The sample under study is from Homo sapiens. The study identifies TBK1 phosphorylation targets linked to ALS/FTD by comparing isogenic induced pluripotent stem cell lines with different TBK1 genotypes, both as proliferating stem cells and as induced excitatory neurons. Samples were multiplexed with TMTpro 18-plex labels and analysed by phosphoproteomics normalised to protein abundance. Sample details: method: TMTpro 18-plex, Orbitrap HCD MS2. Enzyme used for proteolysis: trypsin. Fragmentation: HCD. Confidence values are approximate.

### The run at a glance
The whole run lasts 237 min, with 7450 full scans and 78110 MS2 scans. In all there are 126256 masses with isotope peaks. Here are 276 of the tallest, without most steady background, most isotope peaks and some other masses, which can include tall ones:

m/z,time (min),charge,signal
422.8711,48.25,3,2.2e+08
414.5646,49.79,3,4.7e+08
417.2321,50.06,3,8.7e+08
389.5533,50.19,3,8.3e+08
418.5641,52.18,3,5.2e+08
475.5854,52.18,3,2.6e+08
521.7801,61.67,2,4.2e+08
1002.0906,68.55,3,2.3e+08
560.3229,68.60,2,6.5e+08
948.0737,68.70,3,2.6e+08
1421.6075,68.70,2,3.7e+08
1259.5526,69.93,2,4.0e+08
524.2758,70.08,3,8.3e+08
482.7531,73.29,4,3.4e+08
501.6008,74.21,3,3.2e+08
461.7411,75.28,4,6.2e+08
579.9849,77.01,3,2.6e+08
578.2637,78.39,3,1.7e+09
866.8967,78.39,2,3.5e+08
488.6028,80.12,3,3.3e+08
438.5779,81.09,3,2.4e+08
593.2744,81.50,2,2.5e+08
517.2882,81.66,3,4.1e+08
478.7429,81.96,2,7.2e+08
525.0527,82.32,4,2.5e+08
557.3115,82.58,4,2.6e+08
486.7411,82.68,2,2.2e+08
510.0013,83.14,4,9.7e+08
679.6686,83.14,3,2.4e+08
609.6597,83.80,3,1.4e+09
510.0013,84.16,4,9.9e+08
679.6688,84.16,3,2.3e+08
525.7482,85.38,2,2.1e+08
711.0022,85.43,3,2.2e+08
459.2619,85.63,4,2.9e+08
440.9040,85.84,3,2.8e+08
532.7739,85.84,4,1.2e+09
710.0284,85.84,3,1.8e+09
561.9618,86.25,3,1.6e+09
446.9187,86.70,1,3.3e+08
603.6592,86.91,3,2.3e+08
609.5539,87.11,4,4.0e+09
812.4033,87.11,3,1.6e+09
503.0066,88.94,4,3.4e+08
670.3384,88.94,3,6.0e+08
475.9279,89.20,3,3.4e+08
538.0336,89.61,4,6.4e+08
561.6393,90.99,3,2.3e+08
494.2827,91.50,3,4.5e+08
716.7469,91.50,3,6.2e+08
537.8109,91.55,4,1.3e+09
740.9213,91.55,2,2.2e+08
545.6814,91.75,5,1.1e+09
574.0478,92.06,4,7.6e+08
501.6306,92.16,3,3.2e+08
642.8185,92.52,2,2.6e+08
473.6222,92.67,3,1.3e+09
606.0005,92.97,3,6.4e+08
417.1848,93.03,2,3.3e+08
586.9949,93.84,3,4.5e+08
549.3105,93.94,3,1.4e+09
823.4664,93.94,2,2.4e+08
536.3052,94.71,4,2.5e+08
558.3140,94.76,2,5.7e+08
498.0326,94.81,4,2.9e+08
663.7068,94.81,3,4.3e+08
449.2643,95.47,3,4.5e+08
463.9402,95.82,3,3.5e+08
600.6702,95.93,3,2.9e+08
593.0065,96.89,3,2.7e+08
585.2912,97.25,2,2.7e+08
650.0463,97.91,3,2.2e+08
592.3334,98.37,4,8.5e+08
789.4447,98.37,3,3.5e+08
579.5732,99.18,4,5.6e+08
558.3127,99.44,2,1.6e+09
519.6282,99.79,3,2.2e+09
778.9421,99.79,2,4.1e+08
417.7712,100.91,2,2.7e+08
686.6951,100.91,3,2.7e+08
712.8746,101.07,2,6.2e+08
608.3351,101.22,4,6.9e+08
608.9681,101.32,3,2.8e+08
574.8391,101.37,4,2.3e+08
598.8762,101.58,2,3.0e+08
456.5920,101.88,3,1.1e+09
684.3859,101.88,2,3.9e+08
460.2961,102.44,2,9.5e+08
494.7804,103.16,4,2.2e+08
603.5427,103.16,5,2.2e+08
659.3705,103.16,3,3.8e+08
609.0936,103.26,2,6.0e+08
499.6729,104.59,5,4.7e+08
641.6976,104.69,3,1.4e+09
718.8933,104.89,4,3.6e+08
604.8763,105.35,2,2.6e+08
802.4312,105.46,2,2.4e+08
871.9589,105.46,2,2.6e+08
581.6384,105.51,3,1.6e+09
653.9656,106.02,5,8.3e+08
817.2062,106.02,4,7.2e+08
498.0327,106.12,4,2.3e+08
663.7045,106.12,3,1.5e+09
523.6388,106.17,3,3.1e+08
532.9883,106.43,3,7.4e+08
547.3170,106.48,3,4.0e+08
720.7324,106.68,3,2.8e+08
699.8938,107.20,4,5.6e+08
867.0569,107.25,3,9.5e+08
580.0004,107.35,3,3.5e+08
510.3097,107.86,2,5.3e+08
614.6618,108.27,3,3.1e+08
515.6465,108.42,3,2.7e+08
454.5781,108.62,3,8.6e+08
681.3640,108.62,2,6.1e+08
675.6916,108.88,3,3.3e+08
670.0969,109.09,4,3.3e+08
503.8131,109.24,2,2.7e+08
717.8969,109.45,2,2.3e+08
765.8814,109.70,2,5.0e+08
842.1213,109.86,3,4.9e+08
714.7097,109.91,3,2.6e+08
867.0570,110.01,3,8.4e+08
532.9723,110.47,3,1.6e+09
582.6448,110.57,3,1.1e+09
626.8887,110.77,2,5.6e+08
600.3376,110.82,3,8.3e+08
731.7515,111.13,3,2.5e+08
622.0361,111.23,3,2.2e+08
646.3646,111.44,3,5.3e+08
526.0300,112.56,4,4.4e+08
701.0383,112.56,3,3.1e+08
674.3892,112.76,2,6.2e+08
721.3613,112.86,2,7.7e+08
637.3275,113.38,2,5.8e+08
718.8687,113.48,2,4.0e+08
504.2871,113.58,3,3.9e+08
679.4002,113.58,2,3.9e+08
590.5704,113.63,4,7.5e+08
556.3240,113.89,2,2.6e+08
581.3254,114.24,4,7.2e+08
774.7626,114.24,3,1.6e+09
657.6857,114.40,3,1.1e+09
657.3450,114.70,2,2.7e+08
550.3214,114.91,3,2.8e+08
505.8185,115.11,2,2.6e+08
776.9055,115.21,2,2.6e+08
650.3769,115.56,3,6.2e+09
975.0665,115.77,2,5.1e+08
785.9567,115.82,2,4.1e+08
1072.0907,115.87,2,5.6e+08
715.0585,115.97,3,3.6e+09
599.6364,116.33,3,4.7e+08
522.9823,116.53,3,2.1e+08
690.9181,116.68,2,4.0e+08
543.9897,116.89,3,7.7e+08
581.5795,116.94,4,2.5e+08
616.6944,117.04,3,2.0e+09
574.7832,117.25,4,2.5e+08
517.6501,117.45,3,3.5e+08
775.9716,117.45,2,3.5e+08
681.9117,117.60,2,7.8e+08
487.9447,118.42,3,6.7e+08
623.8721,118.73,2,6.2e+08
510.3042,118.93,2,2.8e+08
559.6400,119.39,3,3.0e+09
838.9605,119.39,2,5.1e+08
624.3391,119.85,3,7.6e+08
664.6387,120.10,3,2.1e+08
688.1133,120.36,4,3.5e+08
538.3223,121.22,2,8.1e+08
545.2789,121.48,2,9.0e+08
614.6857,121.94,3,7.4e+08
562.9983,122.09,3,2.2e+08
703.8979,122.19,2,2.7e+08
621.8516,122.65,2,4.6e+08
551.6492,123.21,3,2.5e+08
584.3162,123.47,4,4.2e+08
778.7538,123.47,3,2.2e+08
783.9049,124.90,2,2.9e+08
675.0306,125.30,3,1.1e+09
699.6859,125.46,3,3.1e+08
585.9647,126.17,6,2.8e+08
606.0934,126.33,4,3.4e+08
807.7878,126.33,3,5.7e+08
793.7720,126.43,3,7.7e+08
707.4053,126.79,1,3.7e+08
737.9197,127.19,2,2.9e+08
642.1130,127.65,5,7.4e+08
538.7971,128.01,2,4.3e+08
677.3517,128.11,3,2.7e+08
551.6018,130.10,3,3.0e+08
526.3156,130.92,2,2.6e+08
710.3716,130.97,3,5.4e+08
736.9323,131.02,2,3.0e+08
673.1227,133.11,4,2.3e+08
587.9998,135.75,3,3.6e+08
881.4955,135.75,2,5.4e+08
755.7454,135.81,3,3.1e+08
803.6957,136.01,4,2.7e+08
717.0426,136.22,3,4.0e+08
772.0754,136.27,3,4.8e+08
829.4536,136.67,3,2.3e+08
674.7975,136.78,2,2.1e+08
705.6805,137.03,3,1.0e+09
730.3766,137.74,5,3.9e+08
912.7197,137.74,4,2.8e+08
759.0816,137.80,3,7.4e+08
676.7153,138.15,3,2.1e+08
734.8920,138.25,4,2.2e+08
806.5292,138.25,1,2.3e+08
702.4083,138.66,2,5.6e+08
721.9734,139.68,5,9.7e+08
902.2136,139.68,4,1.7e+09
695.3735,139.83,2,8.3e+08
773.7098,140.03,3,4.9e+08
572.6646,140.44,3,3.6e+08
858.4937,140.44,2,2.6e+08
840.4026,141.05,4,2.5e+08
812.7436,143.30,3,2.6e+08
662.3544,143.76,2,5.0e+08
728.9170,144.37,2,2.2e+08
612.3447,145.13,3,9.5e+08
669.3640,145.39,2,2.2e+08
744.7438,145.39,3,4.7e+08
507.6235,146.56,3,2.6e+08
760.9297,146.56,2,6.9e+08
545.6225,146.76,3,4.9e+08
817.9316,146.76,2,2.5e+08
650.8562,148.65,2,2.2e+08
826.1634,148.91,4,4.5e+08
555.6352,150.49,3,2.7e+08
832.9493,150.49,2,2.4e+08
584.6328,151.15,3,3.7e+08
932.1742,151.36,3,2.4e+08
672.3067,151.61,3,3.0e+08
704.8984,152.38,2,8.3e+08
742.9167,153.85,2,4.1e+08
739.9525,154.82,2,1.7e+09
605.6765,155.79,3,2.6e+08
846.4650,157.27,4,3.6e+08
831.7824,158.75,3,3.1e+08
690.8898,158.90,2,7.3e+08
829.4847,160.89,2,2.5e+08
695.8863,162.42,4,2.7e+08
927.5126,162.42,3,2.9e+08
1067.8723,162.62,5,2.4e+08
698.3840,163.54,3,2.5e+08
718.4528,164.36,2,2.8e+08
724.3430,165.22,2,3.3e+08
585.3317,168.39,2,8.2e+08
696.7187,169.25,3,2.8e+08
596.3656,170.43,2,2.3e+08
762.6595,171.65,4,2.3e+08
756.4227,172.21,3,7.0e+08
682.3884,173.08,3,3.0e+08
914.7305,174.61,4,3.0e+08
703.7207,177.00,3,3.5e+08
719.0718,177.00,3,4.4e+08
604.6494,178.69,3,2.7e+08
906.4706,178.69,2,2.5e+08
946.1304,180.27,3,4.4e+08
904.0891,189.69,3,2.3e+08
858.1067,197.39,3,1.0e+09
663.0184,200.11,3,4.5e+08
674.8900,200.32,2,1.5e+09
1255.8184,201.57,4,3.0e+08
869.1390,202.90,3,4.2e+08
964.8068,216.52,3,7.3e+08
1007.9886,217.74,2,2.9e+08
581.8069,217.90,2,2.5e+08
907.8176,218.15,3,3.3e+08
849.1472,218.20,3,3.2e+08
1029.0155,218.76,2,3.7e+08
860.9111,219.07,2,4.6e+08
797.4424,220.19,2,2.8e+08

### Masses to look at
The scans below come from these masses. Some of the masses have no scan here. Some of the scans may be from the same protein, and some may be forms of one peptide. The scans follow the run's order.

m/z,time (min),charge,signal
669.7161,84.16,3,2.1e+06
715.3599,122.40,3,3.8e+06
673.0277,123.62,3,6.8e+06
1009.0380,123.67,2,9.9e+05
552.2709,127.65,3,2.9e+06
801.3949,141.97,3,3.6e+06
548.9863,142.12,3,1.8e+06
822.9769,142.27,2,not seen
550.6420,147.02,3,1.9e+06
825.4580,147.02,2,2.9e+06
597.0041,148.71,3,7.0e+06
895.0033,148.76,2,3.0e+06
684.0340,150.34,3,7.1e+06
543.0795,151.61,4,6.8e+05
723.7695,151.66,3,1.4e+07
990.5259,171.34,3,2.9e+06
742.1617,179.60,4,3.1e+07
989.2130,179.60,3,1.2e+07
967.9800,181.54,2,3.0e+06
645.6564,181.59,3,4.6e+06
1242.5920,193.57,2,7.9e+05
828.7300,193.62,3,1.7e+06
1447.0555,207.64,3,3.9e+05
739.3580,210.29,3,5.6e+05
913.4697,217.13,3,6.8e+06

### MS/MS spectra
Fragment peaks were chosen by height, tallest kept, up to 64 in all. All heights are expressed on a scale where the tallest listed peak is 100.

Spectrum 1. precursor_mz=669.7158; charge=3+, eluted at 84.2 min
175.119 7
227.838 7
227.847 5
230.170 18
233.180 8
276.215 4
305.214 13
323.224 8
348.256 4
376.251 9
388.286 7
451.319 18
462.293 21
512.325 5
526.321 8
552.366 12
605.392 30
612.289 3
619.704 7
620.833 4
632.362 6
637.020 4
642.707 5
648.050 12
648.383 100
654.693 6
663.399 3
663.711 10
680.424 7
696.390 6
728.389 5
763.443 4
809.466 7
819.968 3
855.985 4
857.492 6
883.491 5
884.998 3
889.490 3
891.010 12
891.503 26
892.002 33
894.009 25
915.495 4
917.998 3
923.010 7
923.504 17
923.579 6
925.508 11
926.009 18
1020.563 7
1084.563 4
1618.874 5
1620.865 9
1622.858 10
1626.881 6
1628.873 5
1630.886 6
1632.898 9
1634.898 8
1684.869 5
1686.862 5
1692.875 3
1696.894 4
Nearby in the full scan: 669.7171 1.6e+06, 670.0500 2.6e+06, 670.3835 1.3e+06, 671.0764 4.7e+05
Peak annotations:
* 451.319 = y1 +K(tmtpro)
* 552.366 = y2 +T
* 680.424 = y3 +Q
* 809.466 = y4 +E
* 1084.563 = y6 +QM(ox)
* 376.251 = b1 +(tmtpro)-A
* 923.579 = b3 +K(tmtpro)D
* 462.293 = b3^2
* 526.321 = b4^2 +Q
* 728.389 = b7^2 +M(ox)EQ
* 663.399 = y3-NH3
* 1020.563 = y6-CH4SO
* 348.256 = a1
* 648.383 = p-CH4SO^3
* 663.711 = p-H2O^3
* 305.214 = cleaved tag
Top hit: (tmtpro)-AK(tmtpro)DQM(ox)EQTK(tmtpro)
Conf.: secure

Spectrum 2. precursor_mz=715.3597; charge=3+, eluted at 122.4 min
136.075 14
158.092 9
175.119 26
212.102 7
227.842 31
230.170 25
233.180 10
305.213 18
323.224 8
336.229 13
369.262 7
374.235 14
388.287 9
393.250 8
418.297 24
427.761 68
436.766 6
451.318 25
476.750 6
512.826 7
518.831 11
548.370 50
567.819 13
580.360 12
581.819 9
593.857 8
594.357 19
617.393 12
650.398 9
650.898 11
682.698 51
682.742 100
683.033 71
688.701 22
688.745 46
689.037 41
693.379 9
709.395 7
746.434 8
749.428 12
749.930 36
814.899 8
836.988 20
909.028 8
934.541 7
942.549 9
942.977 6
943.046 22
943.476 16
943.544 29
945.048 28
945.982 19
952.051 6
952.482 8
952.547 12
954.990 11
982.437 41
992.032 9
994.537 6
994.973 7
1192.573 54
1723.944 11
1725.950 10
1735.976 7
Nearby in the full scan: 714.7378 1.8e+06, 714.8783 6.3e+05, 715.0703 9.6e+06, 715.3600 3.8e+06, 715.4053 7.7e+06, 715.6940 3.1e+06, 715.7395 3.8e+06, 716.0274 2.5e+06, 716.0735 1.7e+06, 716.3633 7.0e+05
Peak annotations:
* 175.119 = y1 +R
* 982.437 = y8
* 1192.573 = y10 +PL
* 418.297 = b1 +(tmtpro)-I
* 336.229 = b3^2 +PR
* 393.250 = b4^2 +N
* 952.482 = b5 +S(ph)
* 476.750 = b5^2
* 581.819 = b7^2 +PL
* 158.092 = y1-NH3
* 814.899 = y14-H3PO4^2
* 427.761 = b5-H3PO4^2
* 682.698 = p-H3PO4^3
* 136.075 = imm Y
* 305.213 = cleaved tag
* 683.033 = p-H3PO4^3 M+1
Top hit: (tmtpro)-IPRNS(ph)PLPNC(cam)TYATR
Conf.: probable

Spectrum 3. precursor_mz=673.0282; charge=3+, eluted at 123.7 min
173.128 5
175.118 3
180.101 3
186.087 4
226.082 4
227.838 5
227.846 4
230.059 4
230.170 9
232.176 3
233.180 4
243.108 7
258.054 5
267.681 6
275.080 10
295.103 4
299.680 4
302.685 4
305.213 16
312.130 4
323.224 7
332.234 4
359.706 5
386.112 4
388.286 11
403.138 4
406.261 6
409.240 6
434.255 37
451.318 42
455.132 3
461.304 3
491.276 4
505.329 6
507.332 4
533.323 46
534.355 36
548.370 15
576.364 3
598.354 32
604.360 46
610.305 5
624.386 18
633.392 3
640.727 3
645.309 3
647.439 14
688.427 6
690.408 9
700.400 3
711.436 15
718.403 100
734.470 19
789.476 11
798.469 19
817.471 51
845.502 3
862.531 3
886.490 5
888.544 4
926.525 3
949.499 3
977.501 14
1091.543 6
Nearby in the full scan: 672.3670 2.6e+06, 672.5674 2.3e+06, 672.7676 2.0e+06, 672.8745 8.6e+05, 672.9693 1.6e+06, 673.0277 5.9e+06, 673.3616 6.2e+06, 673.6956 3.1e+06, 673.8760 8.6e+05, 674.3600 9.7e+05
Peak annotations:
* 451.318 = y1 +K(tmtpro)
* 598.354 = y2 +M(ox)
* 299.680 = y2^2
* 711.436 = y3 +L
* 798.469 = y4 +S
* 926.525 = y5 +Q
* 434.255 = b1 +(tmtpro)-E
* 533.323 = b2 +V
* 604.360 = b3 +A
* 718.403 = b4 +N
* 817.471 = b5 +V
* 977.501 = b6 +C(cam)
* 1091.543 = b7 +N
* 534.355 = y2-CH4SO
* 267.681 = y2-CH4SO^2
* 647.439 = y3-CH4SO
* 734.470 = y4-CH4SO
* 862.531 = y5-CH4SO
* 406.261 = a1
* 505.329 = a2
* 576.364 = a3
* 690.408 = a4
* 789.476 = a5
* 186.087 = int(AN)
* 243.108 = int(NQ)
* 275.080 = int(C(cam)N)
* 403.138 = int(C(cam)NQ)
* 305.213 = cleaved tag
Top hit: (tmtpro)-EVANVC(cam)NQSLM(ox)K(tmtpro)
Conf.: secure

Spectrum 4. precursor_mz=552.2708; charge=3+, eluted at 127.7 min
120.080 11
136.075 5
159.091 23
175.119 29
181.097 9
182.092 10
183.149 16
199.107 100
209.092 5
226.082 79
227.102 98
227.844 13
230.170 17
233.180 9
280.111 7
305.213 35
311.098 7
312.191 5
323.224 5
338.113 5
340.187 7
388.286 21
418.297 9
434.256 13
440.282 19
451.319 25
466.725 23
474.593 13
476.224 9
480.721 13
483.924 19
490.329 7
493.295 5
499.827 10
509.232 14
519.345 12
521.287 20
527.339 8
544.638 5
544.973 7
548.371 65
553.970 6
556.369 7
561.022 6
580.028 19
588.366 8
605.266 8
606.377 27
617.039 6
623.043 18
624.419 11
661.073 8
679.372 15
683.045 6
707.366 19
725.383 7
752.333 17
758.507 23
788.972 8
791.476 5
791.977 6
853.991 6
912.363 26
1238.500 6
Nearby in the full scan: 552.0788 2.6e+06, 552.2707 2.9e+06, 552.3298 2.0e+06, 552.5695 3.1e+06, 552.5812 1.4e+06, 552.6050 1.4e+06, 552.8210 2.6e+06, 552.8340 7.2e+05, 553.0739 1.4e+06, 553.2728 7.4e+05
Peak annotations:
* 175.119 = y1 +R
* 476.224 = y3 +WD
* 605.266 = y4 +E
* 752.333 = y5 +F
* 912.363 = y6 +C(cam)
* 418.297 = b1 +(tmtpro)-L
* 519.345 = b2 +T
* 606.377 = b3 +S
* 588.366 = b3-H2O
* 120.080 = imm F
* 159.091 = imm W
* 305.213 = cleaved tag
Top hit: (tmtpro)-LTSHC(cam)FEWDR
Conf.: secure

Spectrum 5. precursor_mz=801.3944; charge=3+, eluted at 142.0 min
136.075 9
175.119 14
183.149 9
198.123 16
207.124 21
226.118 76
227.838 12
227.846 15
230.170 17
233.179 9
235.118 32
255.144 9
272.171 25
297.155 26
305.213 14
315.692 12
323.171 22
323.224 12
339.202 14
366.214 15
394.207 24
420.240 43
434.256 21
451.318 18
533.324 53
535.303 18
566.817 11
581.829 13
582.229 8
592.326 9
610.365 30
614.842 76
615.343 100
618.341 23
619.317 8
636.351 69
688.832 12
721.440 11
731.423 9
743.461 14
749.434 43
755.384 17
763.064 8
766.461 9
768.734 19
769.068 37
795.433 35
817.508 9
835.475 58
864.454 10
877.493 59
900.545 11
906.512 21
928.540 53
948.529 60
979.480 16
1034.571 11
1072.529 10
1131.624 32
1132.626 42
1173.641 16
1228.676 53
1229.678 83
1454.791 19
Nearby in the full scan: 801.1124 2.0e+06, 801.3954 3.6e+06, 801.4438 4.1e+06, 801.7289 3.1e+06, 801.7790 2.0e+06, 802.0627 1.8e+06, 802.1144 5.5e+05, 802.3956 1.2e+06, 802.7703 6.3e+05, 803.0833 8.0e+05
Peak annotations:
* 451.318 = y1 +K(tmtpro)
* 795.433 = y4 +PSC(cam)
* 420.240 = b1 +(tmtpro)-D
* 533.324 = b2 +L
* 743.461 = b4 +PL
* 928.540 = b6 +GQ
* 581.829 = b8^2 +PH
* 864.454 = y5-H3PO4
* 979.480 = y6-H3PO4
* 688.832 = y9-H3PO4^2
* 755.384 = b11-H3PO4^2
* 900.545 = a6
* 768.734 = p-H3PO4^3
* 136.075 = imm Y
* 305.213 = cleaved tag
* 769.068 = p-H3PO4^3 M+1
Top hit: (tmtpro)-DLPLGQPHYDS(ph)PSC(cam)K(tmtpro)
Conf.: secure
Likely also present: (tmtpro)-ETTLQAPQPPQAPQPLQPR, 3+, precursor 801.11. Ions: y1 175.119, y2 272.171, b2 535.303, y5 610.365, b3 636.351, b4 749.434, y7 835.475, b5 877.493, y8 906.512, b6 948.529, y9 1034.571, y10 1131.624, b8 1173.641, y11 1228.676

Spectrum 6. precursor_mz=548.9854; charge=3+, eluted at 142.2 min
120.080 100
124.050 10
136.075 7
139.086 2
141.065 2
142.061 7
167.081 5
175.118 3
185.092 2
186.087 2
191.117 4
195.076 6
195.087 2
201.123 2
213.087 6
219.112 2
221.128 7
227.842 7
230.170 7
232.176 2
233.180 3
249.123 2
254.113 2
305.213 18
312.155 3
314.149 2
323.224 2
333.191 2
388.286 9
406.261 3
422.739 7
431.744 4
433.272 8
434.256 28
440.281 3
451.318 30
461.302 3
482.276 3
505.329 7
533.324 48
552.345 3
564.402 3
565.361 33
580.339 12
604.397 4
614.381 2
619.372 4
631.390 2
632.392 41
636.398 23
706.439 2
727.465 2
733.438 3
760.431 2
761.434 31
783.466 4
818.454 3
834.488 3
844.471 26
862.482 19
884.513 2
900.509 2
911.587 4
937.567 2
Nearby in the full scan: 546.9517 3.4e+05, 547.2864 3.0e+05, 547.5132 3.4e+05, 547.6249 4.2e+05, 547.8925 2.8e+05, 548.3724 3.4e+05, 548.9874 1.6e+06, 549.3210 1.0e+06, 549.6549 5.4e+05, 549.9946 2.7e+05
Peak annotations:
* 451.318 = y1 +K(tmtpro)
* 565.361 = y2 +N
* 636.398 = y3 +A
* 783.466 = y4 +F
* 884.513 = y5 +T
* 434.256 = b1 +(tmtpro)-E
* 533.324 = b2 +V
* 632.392 = b3 +V
* 761.434 = b4 +E
* 862.482 = b5 +T
* 619.372 = y3-NH3
* 614.381 = b3-H2O
* 844.471 = b5-H2O
* 406.261 = a1
* 505.329 = a2
* 604.397 = a3
* 733.438 = a4
* 834.488 = a5
* 186.087 = int(AN)
* 191.117 = int(FA-CO)
* 219.112 = int(FA)
* 221.128 = int(TF-CO)
* 249.123 = int(TF)
* 120.080 = imm F
* 305.213 = cleaved tag
Top hit: (tmtpro)-EVVETFANK(tmtpro)
Conf.: secure

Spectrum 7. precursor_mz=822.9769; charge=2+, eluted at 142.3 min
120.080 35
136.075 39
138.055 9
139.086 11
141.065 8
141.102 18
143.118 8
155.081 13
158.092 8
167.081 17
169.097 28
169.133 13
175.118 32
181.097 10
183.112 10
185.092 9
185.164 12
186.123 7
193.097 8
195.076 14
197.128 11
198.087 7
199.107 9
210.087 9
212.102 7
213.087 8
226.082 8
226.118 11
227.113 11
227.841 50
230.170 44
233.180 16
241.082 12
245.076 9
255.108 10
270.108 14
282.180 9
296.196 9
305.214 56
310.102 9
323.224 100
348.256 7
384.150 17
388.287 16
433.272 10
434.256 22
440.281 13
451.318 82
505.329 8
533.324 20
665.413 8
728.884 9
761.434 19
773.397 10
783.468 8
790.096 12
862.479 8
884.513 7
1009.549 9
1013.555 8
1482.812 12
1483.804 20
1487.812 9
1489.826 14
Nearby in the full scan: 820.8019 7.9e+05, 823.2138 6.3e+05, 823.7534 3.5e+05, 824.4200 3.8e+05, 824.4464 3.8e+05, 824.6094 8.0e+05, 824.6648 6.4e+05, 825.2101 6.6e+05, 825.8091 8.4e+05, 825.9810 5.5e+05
The same neutral mass as scan 6, in a different charge state and at about the same time. Shared peaks include that scan's b1, b2, b4, b5, y1, y4 and y5.
Peak annotations:
* 451.318 = y1 +K(tmtpro)
* 783.468 = y4 +FAN
* 884.513 = y5 +T
* 1013.555 = y6 +E
* 434.256 = b1 +(tmtpro)-E
* 533.324 = b2 +V
* 761.434 = b4 +VE
* 862.479 = b5 +T
* 1009.549 = b6 +F
* 505.329 = a2
* 120.080 = imm F
* 305.214 = cleaved tag
Top hit: (tmtpro)-EVVETFANK(tmtpro)
Conf.: secure

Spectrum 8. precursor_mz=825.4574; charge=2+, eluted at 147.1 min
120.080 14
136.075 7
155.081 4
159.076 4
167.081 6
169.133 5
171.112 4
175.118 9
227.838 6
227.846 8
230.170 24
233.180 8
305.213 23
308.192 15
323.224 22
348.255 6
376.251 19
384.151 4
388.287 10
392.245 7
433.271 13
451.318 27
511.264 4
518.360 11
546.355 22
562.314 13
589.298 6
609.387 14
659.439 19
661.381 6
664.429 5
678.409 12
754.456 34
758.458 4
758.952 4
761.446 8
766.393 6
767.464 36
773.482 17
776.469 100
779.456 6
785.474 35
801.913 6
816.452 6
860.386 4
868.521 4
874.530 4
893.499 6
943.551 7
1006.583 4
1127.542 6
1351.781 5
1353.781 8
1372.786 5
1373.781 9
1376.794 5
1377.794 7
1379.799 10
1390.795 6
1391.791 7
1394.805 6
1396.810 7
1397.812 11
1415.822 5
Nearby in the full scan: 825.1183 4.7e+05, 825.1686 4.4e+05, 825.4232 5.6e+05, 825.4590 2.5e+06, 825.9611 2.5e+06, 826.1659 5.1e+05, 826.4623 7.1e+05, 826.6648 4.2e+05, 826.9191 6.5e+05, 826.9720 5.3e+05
Peak annotations:
* 451.318 = y1 +K(tmtpro)
* 609.387 = y3 +GT
* 376.251 = b1 +(tmtpro)-A
* 433.271 = b2 +G
* 546.355 = b3 +L
* 659.439 = b4 +L
* 773.482 = b5 +N
* 874.530 = b6 +T
* 678.409 = y4-H3PO4
* 779.456 = y5-H3PO4
* 893.499 = y6-H3PO4
* 1006.583 = y7-H3PO4
* 943.551 = b7-H3PO4
* 348.255 = a1
* 518.360 = a3
* 776.469 = p-H3PO4^2
* 816.452 = p-H2O^2
* 305.213 = cleaved tag
Top hit: (tmtpro)-AGLLNTS(ph)GTK(tmtpro)
Conf.: secure

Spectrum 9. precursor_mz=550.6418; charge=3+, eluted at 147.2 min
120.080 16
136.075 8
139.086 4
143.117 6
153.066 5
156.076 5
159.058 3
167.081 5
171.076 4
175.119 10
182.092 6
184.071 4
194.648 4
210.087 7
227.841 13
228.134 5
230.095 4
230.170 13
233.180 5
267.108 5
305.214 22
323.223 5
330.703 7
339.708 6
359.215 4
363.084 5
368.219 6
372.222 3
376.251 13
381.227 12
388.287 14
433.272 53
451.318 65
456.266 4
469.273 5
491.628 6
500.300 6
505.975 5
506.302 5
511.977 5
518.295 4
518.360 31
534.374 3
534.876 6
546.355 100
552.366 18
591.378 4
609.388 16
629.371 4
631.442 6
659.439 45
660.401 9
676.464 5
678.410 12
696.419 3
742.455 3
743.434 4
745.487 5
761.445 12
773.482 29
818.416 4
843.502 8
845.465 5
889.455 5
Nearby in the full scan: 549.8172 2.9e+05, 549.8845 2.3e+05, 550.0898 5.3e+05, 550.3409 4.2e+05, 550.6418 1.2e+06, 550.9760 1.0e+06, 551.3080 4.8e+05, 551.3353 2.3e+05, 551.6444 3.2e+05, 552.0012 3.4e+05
The same neutral mass as scan 8, in a different charge state and at about the same time. Shared peaks include that scan's b1, b2, b3, b4, b5, y1 and y3.
Peak annotations:
* 451.318 = y1 +K(tmtpro)
* 552.366 = y2 +T
* 609.388 = y3 +G
* 376.251 = b1 +(tmtpro)-A
* 433.272 = b2 +G
* 546.355 = b3 +L
* 659.439 = b4 +L
* 773.482 = b5 +N
* 591.378 = y3-H2O
* 678.410 = y4-H3PO4
* 339.708 = y4-H3PO4^2
* 518.360 = a3
* 631.442 = a4
* 745.487 = a5
* 228.134 = int(LN)
* 305.214 = cleaved tag
Top hit: (tmtpro)-AGLLNTS(ph)GTK(tmtpro)
Conf.: favoured
Close rivals: (tmtpro)-AGLLNT(ph)SGTK(tmtpro), outside chance
The peaks do not settle the modification site.

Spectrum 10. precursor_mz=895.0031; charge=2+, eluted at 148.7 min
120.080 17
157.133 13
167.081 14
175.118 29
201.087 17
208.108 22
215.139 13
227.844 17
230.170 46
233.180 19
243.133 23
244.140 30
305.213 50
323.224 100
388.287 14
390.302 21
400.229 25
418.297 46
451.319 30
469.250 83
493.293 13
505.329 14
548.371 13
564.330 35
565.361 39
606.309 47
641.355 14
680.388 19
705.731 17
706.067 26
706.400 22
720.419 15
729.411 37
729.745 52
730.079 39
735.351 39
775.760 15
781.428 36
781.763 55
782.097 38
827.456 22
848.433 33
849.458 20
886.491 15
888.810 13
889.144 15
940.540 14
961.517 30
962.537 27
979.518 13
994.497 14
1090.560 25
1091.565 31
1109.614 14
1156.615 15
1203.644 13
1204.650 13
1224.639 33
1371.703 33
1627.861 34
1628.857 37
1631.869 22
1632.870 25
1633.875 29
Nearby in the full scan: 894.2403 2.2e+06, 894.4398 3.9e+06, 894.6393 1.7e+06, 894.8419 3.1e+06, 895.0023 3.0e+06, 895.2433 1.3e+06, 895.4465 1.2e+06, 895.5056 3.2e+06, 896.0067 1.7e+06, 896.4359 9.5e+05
Peak annotations:
* 451.319 = y1 +K(tmtpro)
* 565.361 = y2 +N
* 680.388 = y3 +D
* 827.456 = y4 +F
* 940.540 = y5 +L
* 1156.615 = y7 +SE
* 1371.703 = y9 +SQ
* 418.297 = b1 +(tmtpro)-I
* 505.329 = b2 +S
* 720.419 = b4 +QS
* 849.458 = b5 +E
* 962.537 = b6 +L
* 1109.614 = b7 +F
* 1224.639 = b8 +D
* 390.302 = a1
* 886.491 = p-NH3^2
* 120.080 = imm F
* 305.213 = cleaved tag
Top hit: (tmtpro)-ISQSELFDNK(tmtpro)
Conf.: secure

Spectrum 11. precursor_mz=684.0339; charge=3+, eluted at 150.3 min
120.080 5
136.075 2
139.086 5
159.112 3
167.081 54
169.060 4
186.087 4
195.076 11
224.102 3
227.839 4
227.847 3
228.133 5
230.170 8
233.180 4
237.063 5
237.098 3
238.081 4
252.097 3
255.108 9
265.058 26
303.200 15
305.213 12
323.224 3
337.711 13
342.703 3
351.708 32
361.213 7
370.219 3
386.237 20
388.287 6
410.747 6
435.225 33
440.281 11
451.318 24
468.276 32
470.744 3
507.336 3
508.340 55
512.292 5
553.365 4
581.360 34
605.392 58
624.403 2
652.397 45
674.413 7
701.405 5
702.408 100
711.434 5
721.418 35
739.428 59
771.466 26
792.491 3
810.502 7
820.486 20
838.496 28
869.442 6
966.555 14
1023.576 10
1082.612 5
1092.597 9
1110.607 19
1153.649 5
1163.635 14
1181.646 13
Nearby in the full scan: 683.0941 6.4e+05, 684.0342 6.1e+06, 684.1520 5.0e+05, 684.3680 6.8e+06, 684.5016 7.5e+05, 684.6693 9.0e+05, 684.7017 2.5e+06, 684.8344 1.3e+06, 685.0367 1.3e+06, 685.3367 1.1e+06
Peak annotations:
* 451.318 = y1 +K(tmtpro)
* 508.340 = y2 +G
* 605.392 = y3 +P
* 303.200 = y3^2
* 869.442 = y5 +PS(ph)
* 435.225 = y5^2
* 470.744 = y6^2 +A
* 468.276 = b1 +(tmtpro)-Y
* 581.360 = b2 +L
* 652.397 = b3 +A
* 739.428 = b4 +S
* 838.496 = b5 +V
* 966.555 = b6 +Q
* 1023.576 = b7 +G
* 1110.607 = b8 +S
* 1181.646 = b9 +A
* 674.413 = y4-H3PO4
* 337.711 = y4-H3PO4^2
* 771.466 = y5-H3PO4
* 386.237 = y5-H3PO4^2
* 721.418 = b4-H2O
* 820.486 = b5-H2O
* 1092.597 = b8-H2O
* 1163.635 = b9-H2O
* 440.281 = a1
* 553.365 = a2
* 624.403 = a3
* 711.434 = a4
* 810.502 = a5
* 1082.612 = a8
* 1153.649 = a9
* 186.087 = int(QG)
* 228.133 = int(VQ)
* 237.063 = int(PS(ph)-CO)
* 265.058 = int(PS(ph))
* 136.075 = imm Y
* 305.213 = cleaved tag
Top hit: (tmtpro)-YLASVQGSAPS(ph)PGK(tmtpro)
Conf.: secure

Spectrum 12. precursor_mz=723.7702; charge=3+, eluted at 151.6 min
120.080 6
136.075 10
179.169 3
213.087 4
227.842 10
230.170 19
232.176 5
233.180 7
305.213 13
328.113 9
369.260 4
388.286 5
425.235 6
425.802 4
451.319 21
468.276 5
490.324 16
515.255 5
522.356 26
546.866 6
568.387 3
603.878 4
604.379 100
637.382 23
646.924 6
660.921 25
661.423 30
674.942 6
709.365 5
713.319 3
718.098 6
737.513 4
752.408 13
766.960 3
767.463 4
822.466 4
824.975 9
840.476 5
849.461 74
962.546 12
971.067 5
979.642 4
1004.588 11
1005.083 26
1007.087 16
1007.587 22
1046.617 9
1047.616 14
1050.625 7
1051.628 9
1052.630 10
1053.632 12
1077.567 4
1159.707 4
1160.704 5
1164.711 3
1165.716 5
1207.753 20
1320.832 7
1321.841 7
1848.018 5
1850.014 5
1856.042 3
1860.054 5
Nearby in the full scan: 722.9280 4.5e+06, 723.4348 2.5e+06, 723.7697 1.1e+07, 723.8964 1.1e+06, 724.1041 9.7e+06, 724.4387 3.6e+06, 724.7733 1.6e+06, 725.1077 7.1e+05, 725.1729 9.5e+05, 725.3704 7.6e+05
Peak annotations:
* 451.319 = y1 +K(tmtpro)
* 522.356 = y2 +A
* 637.382 = y3 +D
* 752.408 = y4 +D
* 849.461 = y5 +P
* 425.235 = y5^2
* 962.546 = y6 +I
* 1077.567 = y7 +D
* 737.513 = b1 +(tmtpro)-K(tmtpro)
* 369.260 = b1^2
* 425.802 = b2^2 +L
* 979.642 = b3 +E
* 490.324 = b3^2
* 546.866 = b4^2 +L
* 1207.753 = b5 +D
* 604.379 = b5^2
* 1320.832 = b6 +I
* 660.921 = b6^2
* 766.960 = b8^2 +PD
* 718.098 = p-NH3^3
* 213.087 = int(PD)
* 328.113 = int(PDD)
* 305.213 = cleaved tag
* 661.423 = b6^2 M+1
* 767.463 = b8^2 M+1
* 1321.841 = b6 M+1
Top hit: (tmtpro)-K(tmtpro)LELDIPDDAK(tmtpro)
Conf.: secure

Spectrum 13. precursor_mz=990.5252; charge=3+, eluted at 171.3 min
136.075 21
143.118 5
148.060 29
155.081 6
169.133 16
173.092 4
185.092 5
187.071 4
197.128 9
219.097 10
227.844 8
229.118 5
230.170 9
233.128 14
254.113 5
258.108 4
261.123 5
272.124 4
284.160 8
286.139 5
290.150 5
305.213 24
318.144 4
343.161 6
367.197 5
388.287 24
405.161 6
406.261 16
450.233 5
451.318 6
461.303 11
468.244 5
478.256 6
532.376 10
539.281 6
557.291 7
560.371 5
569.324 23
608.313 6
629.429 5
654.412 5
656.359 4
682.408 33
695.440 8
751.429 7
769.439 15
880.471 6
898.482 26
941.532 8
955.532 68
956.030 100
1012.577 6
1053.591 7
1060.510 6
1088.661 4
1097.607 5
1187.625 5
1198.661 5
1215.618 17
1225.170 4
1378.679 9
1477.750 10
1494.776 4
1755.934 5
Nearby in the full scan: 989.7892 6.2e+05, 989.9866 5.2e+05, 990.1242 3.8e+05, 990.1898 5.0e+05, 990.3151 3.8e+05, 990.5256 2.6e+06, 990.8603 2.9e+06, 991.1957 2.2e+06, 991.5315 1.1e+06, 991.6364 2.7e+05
Peak annotations:
* 148.060 = y1 +E
* 219.097 = y2 +A
* 405.161 = y4 +EG
* 1060.510 = y11
* 406.261 = b1 +(tmtpro)-T
* 569.324 = b2 +Y
* 682.408 = b3 +L
* 769.439 = b4 +S
* 898.482 = b5 +E
* 1215.618 = b8 +GPY
* 1378.679 = b9 +Y
* 1477.750 = b10 +V
* 955.532 = b11^2 +K(tmtpro)
* 1053.591 = b13^2 +PV
* 258.108 = y3-H2O
* 751.429 = b4-H2O
* 880.471 = b5-H2O
* 654.412 = a3
* 1187.625 = a8
* 155.081 = int(GP)
* 169.133 = int(PV-CO)
* 173.092 = int(TA)
* 187.071 = int(EG)
* 197.128 = int(PV)
* 229.118 = int(VE)
* 233.128 = int(PY-CO)
* 261.123 = int(PY)
* 284.160 = int(PVS)
* 286.139 = int(VEG)
* 318.144 = int(GPY)
* 532.376 = int(VK(tmtpro))
* 557.291 = int(PVSTTA)
* 629.429 = int(VK(tmtpro)P)
* 695.440 = int(YVK(tmtpro))
* 136.075 = imm Y
* 305.213 = cleaved tag
* 956.030 = b11^2 M+1
Top hit: (tmtpro)-TYLSEGPYYVK(tmtpro)PVSTTAVEGAE
Conf.: secure

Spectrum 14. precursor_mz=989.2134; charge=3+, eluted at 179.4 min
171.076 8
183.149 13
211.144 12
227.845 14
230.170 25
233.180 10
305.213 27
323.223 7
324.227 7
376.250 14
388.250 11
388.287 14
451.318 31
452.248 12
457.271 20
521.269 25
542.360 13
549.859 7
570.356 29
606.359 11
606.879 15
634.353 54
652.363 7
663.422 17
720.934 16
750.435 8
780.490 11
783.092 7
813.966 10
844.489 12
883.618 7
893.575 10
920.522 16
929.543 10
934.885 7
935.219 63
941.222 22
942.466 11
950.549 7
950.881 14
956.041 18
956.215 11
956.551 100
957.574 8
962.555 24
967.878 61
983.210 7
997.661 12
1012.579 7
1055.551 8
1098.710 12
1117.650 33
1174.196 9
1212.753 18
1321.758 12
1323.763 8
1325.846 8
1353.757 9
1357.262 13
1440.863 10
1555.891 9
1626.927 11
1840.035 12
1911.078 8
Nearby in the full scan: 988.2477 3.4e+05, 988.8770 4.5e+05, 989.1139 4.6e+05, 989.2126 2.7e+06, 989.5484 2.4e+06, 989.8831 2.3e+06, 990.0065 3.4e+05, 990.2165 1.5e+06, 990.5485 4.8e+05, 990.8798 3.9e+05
Peak annotations:
* 451.318 = y1 +K(tmtpro)
* 883.618 = y2 +K(tmtpro)
* 997.661 = y3 +N
* 1098.710 = y4 +T
* 549.859 = y4^2
* 1212.753 = y5 +N
* 606.879 = y5^2
* 1325.846 = y6 +I
* 663.422 = y6^2
* 1440.863 = y7 +D
* 720.934 = y7^2
* 1555.891 = y8 +D
* 1626.927 = y9 +A
* 813.966 = y9^2
* 1840.035 = y12 +GGV
* 920.522 = y12^2
* 1911.078 = y13 +A
* 956.041 = y13^2
* 1012.579 = y14^2 +L
* 1117.650 = y16^2 +PL
* 1174.196 = y17^2 +L
* 452.248 = b1 +(tmtpro)-M(ox)
* 942.466 = b5
* 1055.551 = b6 +L
* 521.269 = b2-H3PO4
* 634.353 = b3-H3PO4
* 844.489 = b5-H3PO4
* 957.574 = b6-H3PO4
* 956.551 = p-H3PO4^3
* 967.878 = p-CH4SO^3
* 983.210 = p-H2O^3
* 183.149 = int(LP-CO)
* 211.144 = int(LP)
* 324.227 = int(LPL)
* 305.213 = cleaved tag
Top hit: (tmtpro)-M(ox)S(ph)LPLLAGGVADDINTNK(tmtpro)K(tmtpro)
Conf.: secure

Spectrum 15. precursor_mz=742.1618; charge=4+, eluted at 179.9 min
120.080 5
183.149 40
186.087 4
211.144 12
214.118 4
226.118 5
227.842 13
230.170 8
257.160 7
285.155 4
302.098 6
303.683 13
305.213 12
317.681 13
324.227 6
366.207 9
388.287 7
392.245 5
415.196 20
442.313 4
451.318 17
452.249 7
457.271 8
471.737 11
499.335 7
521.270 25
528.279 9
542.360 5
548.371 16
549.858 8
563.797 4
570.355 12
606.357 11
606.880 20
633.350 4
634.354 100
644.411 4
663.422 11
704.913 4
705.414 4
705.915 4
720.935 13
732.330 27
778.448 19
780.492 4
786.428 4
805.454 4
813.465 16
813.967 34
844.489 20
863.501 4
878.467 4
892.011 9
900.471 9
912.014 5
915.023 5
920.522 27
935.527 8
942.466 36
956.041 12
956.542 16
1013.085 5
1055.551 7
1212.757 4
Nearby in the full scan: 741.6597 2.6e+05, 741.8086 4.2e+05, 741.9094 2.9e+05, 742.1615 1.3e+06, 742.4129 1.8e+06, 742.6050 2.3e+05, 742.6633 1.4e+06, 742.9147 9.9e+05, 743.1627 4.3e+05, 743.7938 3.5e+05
The same neutral mass as scan 14, at another charge. The peaks in common include scan 14's y4^2, y5, y5^2, y6^2, y7^2, y9^2, y12^2 and y13^2.
Peak annotations:
* 451.318 = y1 +K(tmtpro)
* 442.313 = y2^2 +K(tmtpro)
* 499.335 = y3^2 +N
* 549.858 = y4^2 +T
* 1212.757 = y5 +N
* 606.880 = y5^2
* 663.422 = y6^2 +I
* 720.935 = y7^2 +D
* 778.448 = y8^2 +D
* 813.967 = y9^2 +A
* 863.501 = y10^2 +V
* 892.011 = y11^2 +G
* 920.522 = y12^2 +G
* 956.041 = y13^2 +A
* 452.249 = b1 +(tmtpro)-M(ox)
* 732.330 = b3 +S(ph)L
* 942.466 = b5 +PL
* 1055.551 = b6 +L
* 805.454 = y9-NH3^2
* 912.014 = y12-NH3^2
* 521.270 = b2-H3PO4
* 634.354 = b3-H3PO4
* 844.489 = b5-H3PO4
* 878.467 = b5-CH4SO
* 183.149 = int(LP-CO)
* 186.087 = int(AGG)
* 211.144 = int(LP)
* 214.118 = int(GGV)
* 285.155 = int(AGGV)
* 302.098 = int(ADD)
* 324.227 = int(LPL)
* 305.213 = cleaved tag
* 956.542 = y13^2 M+1
Top hit: (tmtpro)-M(ox)S(ph)LPLLAGGVADDINTNK(tmtpro)K(tmtpro)
Conf.: secure

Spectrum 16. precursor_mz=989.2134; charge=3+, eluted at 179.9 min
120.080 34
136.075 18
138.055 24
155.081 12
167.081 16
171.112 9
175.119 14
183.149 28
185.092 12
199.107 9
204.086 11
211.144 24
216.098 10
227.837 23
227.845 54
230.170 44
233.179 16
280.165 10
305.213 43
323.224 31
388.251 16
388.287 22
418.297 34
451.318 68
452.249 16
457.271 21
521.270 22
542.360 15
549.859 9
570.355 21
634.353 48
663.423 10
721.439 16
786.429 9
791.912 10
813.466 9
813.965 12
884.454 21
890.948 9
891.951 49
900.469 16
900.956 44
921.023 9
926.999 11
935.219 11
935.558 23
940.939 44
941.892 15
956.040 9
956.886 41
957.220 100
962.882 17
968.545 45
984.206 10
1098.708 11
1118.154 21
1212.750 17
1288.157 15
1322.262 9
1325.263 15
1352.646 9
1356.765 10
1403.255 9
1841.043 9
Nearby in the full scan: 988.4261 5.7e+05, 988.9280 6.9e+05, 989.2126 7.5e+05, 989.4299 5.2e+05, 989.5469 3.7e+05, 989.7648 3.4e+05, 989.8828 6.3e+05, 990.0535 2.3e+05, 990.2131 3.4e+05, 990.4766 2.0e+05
The same precursor as scan 14. Shared peaks include scan 14's b1, y1, y4, y4^2, y5, y6^2, y9^2 and y13^2.
Peak annotations:
* 451.318 = y1 +K(tmtpro)
* 1098.708 = y4 +TNK(tmtpro)
* 549.859 = y4^2
* 1212.750 = y5 +N
* 663.423 = y6^2 +I
* 813.965 = y9^2 +ADD
* 956.040 = y13^2
* 452.249 = b1 +(tmtpro)-M(ox)
* 521.270 = b2-H3PO4
* 634.353 = b3-H3PO4
* 305.213 = cleaved tag
Top hit: (tmtpro)-M(ox)S(ph)LPLLAGGVADDINTNK(tmtpro)K(tmtpro)
Conf.: secure

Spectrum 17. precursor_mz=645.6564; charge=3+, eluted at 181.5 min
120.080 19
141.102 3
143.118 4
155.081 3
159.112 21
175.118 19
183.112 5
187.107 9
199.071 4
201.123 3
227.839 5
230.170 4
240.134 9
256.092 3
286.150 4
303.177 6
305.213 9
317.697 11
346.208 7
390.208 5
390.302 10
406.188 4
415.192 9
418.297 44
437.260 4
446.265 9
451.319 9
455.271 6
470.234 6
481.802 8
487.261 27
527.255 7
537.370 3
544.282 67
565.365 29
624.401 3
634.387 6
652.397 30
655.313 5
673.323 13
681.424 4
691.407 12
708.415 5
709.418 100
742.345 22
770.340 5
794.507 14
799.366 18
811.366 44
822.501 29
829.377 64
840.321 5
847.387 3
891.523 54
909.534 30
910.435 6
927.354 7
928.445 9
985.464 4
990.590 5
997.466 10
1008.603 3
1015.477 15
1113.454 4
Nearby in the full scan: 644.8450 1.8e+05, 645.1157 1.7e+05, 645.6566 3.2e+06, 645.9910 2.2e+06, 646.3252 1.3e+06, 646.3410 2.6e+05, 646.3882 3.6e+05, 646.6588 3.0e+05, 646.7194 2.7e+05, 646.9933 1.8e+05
Peak annotations:
* 175.118 = y1 +R
* 303.177 = y2 +Q
* 390.208 = y3 +S
* 487.261 = y4 +P
* 544.282 = y5 +G
* 673.323 = y6 +E
* 840.321 = y7 +S(ph)
* 927.354 = y8 +S
* 1113.454 = y10 +SV
* 418.297 = b1 +(tmtpro)-L
* 565.365 = b2 +F
* 652.397 = b3 +S
* 709.418 = b4 +G
* 822.501 = b5 +L
* 909.534 = b6 +S
* 1008.603 = b7 +V
* 286.150 = y2-NH3
* 470.234 = y4-NH3
* 527.255 = y5-NH3
* 655.313 = y6-H2O
* 742.345 = y7-H3PO4
* 829.377 = y8-H3PO4
* 415.192 = y8-H3PO4^2
* 928.445 = y9-H3PO4
* 1015.477 = y10-H3PO4
* 634.387 = b3-H2O
* 691.407 = b4-H2O
* 891.523 = b6-H2O
* 990.590 = b7-H2O
* 390.302 = a1
* 537.370 = a2
* 624.401 = a3
* 681.424 = a4
* 794.507 = a5
* 155.081 = int(GP)
* 159.112 = int(SV-CO)
* 183.112 = int(LS-H2O)
* 187.107 = int(SV)
* 201.123 = int(LS)
* 120.080 = imm F
* 305.213 = cleaved tag
Top hit: (tmtpro)-LFSGLSVSS(ph)EGPSQR
Conf.: secure

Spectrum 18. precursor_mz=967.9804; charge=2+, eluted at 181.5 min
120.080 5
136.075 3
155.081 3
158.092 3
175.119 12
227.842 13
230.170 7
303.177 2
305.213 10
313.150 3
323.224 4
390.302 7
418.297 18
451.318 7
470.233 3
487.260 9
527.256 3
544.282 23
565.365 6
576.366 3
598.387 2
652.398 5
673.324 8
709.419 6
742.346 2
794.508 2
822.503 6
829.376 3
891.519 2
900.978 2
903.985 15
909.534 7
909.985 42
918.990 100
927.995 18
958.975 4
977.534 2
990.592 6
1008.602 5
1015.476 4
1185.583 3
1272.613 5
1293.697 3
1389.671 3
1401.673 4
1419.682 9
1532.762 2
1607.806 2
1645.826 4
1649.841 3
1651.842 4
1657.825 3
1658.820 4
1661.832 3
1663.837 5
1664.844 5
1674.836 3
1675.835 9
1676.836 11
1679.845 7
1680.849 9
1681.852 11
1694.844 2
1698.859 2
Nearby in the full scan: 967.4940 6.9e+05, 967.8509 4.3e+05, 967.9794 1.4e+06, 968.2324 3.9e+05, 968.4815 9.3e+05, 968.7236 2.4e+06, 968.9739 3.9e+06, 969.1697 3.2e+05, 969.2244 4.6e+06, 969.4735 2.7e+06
The same neutral mass as scan 17, at another charge and at about the same time. Recurring here: that scan's b5, b6, b7, y1, y2, y4, y5 and y6.
Peak annotations:
* 175.119 = y1 +R
* 303.177 = y2 +Q
* 487.260 = y4 +PS
* 544.282 = y5 +G
* 673.324 = y6 +E
* 418.297 = b1 +(tmtpro)-L
* 565.365 = b2 +F
* 652.398 = b3 +S
* 709.419 = b4 +G
* 822.503 = b5 +L
* 909.534 = b6 +S
* 1008.602 = b7 +V
* 158.092 = y1-NH3
* 470.233 = y4-NH3
* 527.256 = y5-NH3
* 742.346 = y7-H3PO4
* 829.376 = y8-H3PO4
* 1015.476 = y10-H3PO4
* 1185.583 = y12-H3PO4
* 1272.613 = y13-H3PO4
* 1419.682 = y14-H3PO4
* 891.519 = b6-H2O
* 990.592 = b7-H2O
* 1293.697 = b10-H3PO4
* 390.302 = a1
* 794.508 = a5
* 918.990 = p-H3PO4^2
* 958.975 = p-H2O^2
* 155.081 = int(GP)
* 313.150 = int(PSQ)
* 120.080 = imm F
* 305.213 = cleaved tag
Top hit: (tmtpro)-LFSGLSVSS(ph)EGPSQR
Conf.: probable
Close rivals: (tmtpro)-LFSGLSVS(ph)SEGPSQR, outside chance
The peaks do not settle the modification site.

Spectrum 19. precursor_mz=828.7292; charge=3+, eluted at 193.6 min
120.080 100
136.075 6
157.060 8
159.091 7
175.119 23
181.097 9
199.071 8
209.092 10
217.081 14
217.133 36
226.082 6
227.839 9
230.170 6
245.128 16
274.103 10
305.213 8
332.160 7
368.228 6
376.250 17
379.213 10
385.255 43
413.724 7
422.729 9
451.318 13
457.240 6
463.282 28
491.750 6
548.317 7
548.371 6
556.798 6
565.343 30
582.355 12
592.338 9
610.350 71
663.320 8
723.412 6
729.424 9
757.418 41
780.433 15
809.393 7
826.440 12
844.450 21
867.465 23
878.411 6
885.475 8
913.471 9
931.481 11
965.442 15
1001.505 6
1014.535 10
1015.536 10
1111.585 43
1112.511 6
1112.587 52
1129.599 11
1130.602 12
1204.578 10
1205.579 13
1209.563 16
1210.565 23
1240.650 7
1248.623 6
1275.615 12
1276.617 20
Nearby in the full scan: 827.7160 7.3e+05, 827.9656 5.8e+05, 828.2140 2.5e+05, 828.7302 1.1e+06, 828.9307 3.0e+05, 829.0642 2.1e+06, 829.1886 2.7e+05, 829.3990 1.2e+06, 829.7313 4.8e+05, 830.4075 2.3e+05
Peak annotations:
* 175.119 = y1 +R
* 385.255 = y3 +PL
* 663.320 = y5 +PT(ph)
* 332.160 = y5^2
* 878.411 = y8 +GSA
* 965.442 = y9 +S
* 1112.511 = y10 +F
* 1209.563 = y11 +P
* 376.250 = b1 +(tmtpro)-A
* 463.282 = b2 +S
* 610.350 = b3 +F
* 757.418 = b4 +F
* 844.450 = b5 +S
* 931.481 = b6 +S
* 1204.578 = b9 +SEG
* 1275.615 = b10 +A
* 368.228 = y3-NH3
* 565.343 = y5-H3PO4
* 723.412 = y7-H3PO4
* 780.433 = y8-H3PO4
* 867.465 = y9-H3PO4
* 1014.535 = y10-H3PO4
* 1111.585 = y11-H3PO4
* 592.338 = b3-H2O
* 826.440 = b5-H2O
* 913.471 = b6-H2O
* 582.355 = a3
* 729.424 = a4
* 199.071 = int(SE-H2O)
* 217.081 = int(SE)
* 217.133 = int(PF-CO)
* 245.128 = int(PF)
* 274.103 = int(SEG)
* 120.080 = imm F
* 305.213 = cleaved tag
* 1015.536 = y10-H3PO4 M+1
* 1112.587 = y11-H3PO4 M+1
* 1205.579 = b9 M+1
* 1210.565 = y11 M+1
Top hit: (tmtpro)-ASFFSSSEGAPFSGSAPT(ph)PLR
Conf.: secure

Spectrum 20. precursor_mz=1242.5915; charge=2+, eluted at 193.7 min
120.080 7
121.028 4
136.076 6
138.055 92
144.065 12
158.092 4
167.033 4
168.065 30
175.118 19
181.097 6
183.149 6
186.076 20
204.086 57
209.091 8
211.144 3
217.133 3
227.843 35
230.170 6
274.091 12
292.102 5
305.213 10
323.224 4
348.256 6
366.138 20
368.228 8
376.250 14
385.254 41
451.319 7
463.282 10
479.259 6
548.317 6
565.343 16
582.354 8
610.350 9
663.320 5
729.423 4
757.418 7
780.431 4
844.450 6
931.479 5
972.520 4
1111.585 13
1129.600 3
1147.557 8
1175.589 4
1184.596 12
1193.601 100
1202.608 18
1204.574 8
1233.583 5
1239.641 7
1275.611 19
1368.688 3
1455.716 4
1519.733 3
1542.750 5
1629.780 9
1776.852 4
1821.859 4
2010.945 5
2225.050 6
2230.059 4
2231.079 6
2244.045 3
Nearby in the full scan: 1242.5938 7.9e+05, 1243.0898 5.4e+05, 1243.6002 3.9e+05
The same neutral mass as scan 19, in a different charge state and at about the same time. Shared peaks include scan 19's b4, b5, b6, b9, b10, y1, y3 and y5.
Peak annotations:
* 175.118 = y1 +R
* 385.254 = y3 +PL
* 663.320 = y5 +PT(ph)
* 376.250 = b1 +(tmtpro)-A
* 463.282 = b2 +S
* 610.350 = b3 +F
* 757.418 = b4 +F
* 844.450 = b5 +S
* 931.479 = b6 +S
* 1147.557 = b8 +SE
* 1204.574 = b9 +G
* 1275.611 = b10 +A
* 1519.733 = b12 +PF
* 1821.859 = b16
* 158.092 = y1-NH3
* 368.228 = y3-NH3
* 565.343 = y5-H3PO4
* 780.431 = y8-H3PO4
* 1111.585 = y11-H3PO4
* 1239.641 = y13-H3PO4
* 1368.688 = y14-H3PO4
* 1455.716 = y15-H3PO4
* 1542.750 = y16-H3PO4
* 1629.780 = y17-H3PO4
* 1776.852 = y18-H3PO4
* 2010.945 = y20-H3PO4
* 348.256 = a1
* 582.354 = a3
* 729.423 = a4
* 1193.601 = p-H3PO4^2
* 1233.583 = p-H2O^2
* 183.149 = int(PL-CO)
* 211.144 = int(PL)
* 120.080 = imm F
* 305.213 = cleaved tag
Top hit: (tmtpro)-ASFFSSSEGAPFSGSAPT(ph)PLR
Conf.: secure

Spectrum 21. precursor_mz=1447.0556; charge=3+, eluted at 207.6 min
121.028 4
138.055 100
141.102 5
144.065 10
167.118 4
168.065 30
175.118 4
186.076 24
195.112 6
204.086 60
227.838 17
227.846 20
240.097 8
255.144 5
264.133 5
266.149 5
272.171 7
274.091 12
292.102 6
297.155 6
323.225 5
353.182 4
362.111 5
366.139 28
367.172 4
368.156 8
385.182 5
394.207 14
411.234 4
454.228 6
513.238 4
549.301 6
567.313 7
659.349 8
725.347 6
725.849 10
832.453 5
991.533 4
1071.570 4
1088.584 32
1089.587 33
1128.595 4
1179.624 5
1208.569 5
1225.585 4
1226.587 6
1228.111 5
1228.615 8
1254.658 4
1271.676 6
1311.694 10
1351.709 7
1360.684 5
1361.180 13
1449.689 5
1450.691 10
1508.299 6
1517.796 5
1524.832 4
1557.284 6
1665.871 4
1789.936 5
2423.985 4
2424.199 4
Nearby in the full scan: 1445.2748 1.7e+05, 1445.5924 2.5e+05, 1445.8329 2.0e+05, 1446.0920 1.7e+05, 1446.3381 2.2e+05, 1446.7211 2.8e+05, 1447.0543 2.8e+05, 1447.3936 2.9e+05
Peak annotations: nothing assigned
Top hit: not identified

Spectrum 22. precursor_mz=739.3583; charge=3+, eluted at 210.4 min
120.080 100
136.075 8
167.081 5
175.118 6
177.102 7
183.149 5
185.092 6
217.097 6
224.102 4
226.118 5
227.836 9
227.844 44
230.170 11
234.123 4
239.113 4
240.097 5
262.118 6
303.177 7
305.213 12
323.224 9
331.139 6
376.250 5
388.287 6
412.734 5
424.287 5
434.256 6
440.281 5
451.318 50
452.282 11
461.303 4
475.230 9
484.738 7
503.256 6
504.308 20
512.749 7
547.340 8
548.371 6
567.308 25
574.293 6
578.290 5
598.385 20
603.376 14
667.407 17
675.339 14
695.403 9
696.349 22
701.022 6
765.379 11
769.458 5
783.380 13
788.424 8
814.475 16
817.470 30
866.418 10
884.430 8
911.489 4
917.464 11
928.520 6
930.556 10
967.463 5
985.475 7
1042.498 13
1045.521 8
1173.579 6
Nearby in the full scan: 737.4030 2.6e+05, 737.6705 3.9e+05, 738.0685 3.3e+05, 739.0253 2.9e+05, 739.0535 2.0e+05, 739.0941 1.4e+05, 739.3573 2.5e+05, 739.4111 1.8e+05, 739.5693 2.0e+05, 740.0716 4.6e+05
Peak annotations:
* 451.318 = y1 +K(tmtpro)
* 598.385 = y2 +F
* 765.379 = y3 +S(ph)
* 452.282 = b1 +(tmtpro)-F
* 567.308 = b2 +D
* 696.349 = b3 +E
* 783.380 = b4 +S
* 884.430 = b5 +T
* 985.475 = b6 +T
* 1042.498 = b7 +G
* 667.407 = y3-H3PO4
* 814.475 = y4-H3PO4
* 928.520 = y5-H3PO4
* 866.418 = b5-H2O
* 967.463 = b6-H2O
* 424.287 = a1
* 234.123 = int(FN-CO)
* 262.118 = int(FN)
* 120.080 = imm F
* 305.213 = cleaved tag
Top hit: (tmtpro)-FDESTTGFNFS(ph)FK(tmtpro) at M+1
Conf.: secure

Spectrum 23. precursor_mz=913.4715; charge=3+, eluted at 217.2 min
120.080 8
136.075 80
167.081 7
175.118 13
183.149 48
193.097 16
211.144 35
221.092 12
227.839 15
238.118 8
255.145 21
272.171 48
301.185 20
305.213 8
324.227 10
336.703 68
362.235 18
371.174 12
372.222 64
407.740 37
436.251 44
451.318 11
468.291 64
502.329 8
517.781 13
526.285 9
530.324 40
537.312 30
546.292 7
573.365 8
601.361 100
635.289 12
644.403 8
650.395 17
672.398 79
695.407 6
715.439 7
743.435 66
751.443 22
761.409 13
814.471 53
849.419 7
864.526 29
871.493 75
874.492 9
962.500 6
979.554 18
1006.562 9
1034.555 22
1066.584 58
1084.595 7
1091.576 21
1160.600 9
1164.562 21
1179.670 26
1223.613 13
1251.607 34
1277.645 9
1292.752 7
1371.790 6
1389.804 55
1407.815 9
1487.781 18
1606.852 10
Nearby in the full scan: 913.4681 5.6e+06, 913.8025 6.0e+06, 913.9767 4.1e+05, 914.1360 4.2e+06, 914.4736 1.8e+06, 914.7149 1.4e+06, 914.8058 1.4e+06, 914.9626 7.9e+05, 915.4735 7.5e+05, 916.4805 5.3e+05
Peak annotations:
* 175.118 = y1 +R
* 272.171 = y2 +P
* 468.291 = y4 +PV
* 635.289 = y5 +S(ph)
* 849.419 = y7 +TL
* 962.500 = y8 +L
* 1164.562 = y10 +SD
* 1277.645 = y11 +L
* 1487.781 = y13 +PL
* 362.235 = b1 +(tmtpro)-G
* 530.324 = b3 +PA
* 601.361 = b4 +A
* 672.398 = b5 +A
* 743.435 = b6 +A
* 814.471 = b7 +A
* 871.493 = b8 +G
* 1034.555 = b9 +Y
* 1091.576 = b10 +G
* 1251.607 = b11 +C(cam)
* 255.145 = y2-NH3
* 537.312 = y5-H3PO4
* 650.395 = y6-H3PO4
* 751.443 = y7-H3PO4
* 864.526 = y8-H3PO4
* 979.554 = y9-H3PO4
* 1066.584 = y10-H3PO4
* 1179.670 = y11-H3PO4
* 1292.752 = y12-H3PO4
* 1389.804 = y13-H3PO4
* 695.407 = y13-H3PO4^2
* 1606.852 = y15-H3PO4
* 502.329 = a3
* 573.365 = a4
* 644.403 = a5
* 715.439 = a6
* 1006.562 = a9
* 1223.613 = a11
* 183.149 = int(PL-CO)
* 193.097 = int(GY-CO)
* 211.144 = int(PL)
* 221.092 = int(GY)
* 324.227 = int(PLL)
* 371.174 = int(C(cam)PL)
* 526.285 = int(PLLSD)
* 136.075 = imm Y
* 305.213 = cleaved tag
Top hit: (tmtpro)-GPAAAAAGYGC(cam)PLLSDLTLS(ph)PVPR
Conf.: secure

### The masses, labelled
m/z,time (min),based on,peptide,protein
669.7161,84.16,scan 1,(tmtpro)-AK(tmtpro)DQM(ox)EQTK(tmtpro),DLGAP5
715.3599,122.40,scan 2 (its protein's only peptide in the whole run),(tmtpro)-IPRNS(ph)PLPNC(cam)TYATR,TJAP1 (rests on one peptide)
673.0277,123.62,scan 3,(tmtpro)-EVANVC(cam)NQSLM(ox)K(tmtpro),VAC14
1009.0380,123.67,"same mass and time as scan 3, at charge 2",(tmtpro)-EVANVC(cam)NQSLM(ox)K(tmtpro),VAC14
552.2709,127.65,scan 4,(tmtpro)-LTSHC(cam)FEWDR,DLGAP5
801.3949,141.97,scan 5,(tmtpro)-DLPLGQPHYDS(ph)PSC(cam)K(tmtpro),AHDC1
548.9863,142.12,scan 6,(tmtpro)-EVVETFANK(tmtpro),RGPD2 (or a close relative)
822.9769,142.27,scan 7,(tmtpro)-EVVETFANK(tmtpro),RGPD2 (or a close relative)
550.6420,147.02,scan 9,(tmtpro)-AGLLNTS(ph)GTK(tmtpro) (site uncertain),VAC14
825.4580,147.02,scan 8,(tmtpro)-AGLLNTS(ph)GTK(tmtpro),VAC14
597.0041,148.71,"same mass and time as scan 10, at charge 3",(tmtpro)-ISQSELFDNK(tmtpro),DLGAP5
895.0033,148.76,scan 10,(tmtpro)-ISQSELFDNK(tmtpro),DLGAP5
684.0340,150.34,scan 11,(tmtpro)-YLASVQGSAPS(ph)PGK(tmtpro),RGPD2
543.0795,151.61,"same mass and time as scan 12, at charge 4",(tmtpro)-K(tmtpro)LELDIPDDAK(tmtpro),DLGAP5
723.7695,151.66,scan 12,(tmtpro)-K(tmtpro)LELDIPDDAK(tmtpro),DLGAP5
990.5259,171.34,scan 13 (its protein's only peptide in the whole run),(tmtpro)-TYLSEGPYYVK(tmtpro)PVSTTAVEGAE,PSMD5 (rests on one peptide)
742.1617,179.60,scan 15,(tmtpro)-M(ox)S(ph)LPLLAGGVADDINTNK(tmtpro)K(tmtpro),DLGAP5
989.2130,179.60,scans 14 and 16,(tmtpro)-M(ox)S(ph)LPLLAGGVADDINTNK(tmtpro)K(tmtpro),DLGAP5
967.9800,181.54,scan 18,(tmtpro)-LFSGLSVSS(ph)EGPSQR (site uncertain),DLGAP5
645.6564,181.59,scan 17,(tmtpro)-LFSGLSVSS(ph)EGPSQR,DLGAP5
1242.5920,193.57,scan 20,(tmtpro)-ASFFSSSEGAPFSGSAPT(ph)PLR,AHDC1
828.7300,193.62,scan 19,(tmtpro)-ASFFSSSEGAPFSGSAPT(ph)PLR,AHDC1
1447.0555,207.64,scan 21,unlabelled,-
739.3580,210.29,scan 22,(tmtpro)-FDESTTGFNFS(ph)FK(tmtpro) at M+1,RGPD2 (or a close relative)
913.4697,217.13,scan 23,(tmtpro)-GPAAAAAGYGC(cam)PLLSDLTLS(ph)PVPR,AHDC1

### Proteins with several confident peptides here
- Scans 1, 4, 10, 12, 14, 15, 16, 17 and 18: 6 peptides of Disks large-associated protein 5 (DLGAP5, Q15398). These scans cover residues 157-165, 444-464, 622-636, 724-742 and 786-795 of its 846 residues.
- Scans 3, 8 and 9: 2 peptides of Protein VAC14 homolog (VAC14, Q08AM6). These scans cover residues 319-330 and 503-512 of its 782 residues.
- Scans 5, 19, 20 and 23: 3 peptides of Transcription factor Gibbin (AHDC1, Q5TGY3). These scans cover residues 1035-1055, 1448-1462 and 1530-1553 of its 1603 residues.
- Scans 6, 7, 11 and 22: 3 peptides of RANBP2-like and GRIP domain-containing protein 2 (RGPD2, P0DJD1). These scans cover residues 11-24, 371-379 and 1277-1289 of its 1756 residues. 2 of the peptides could also come from a close relative.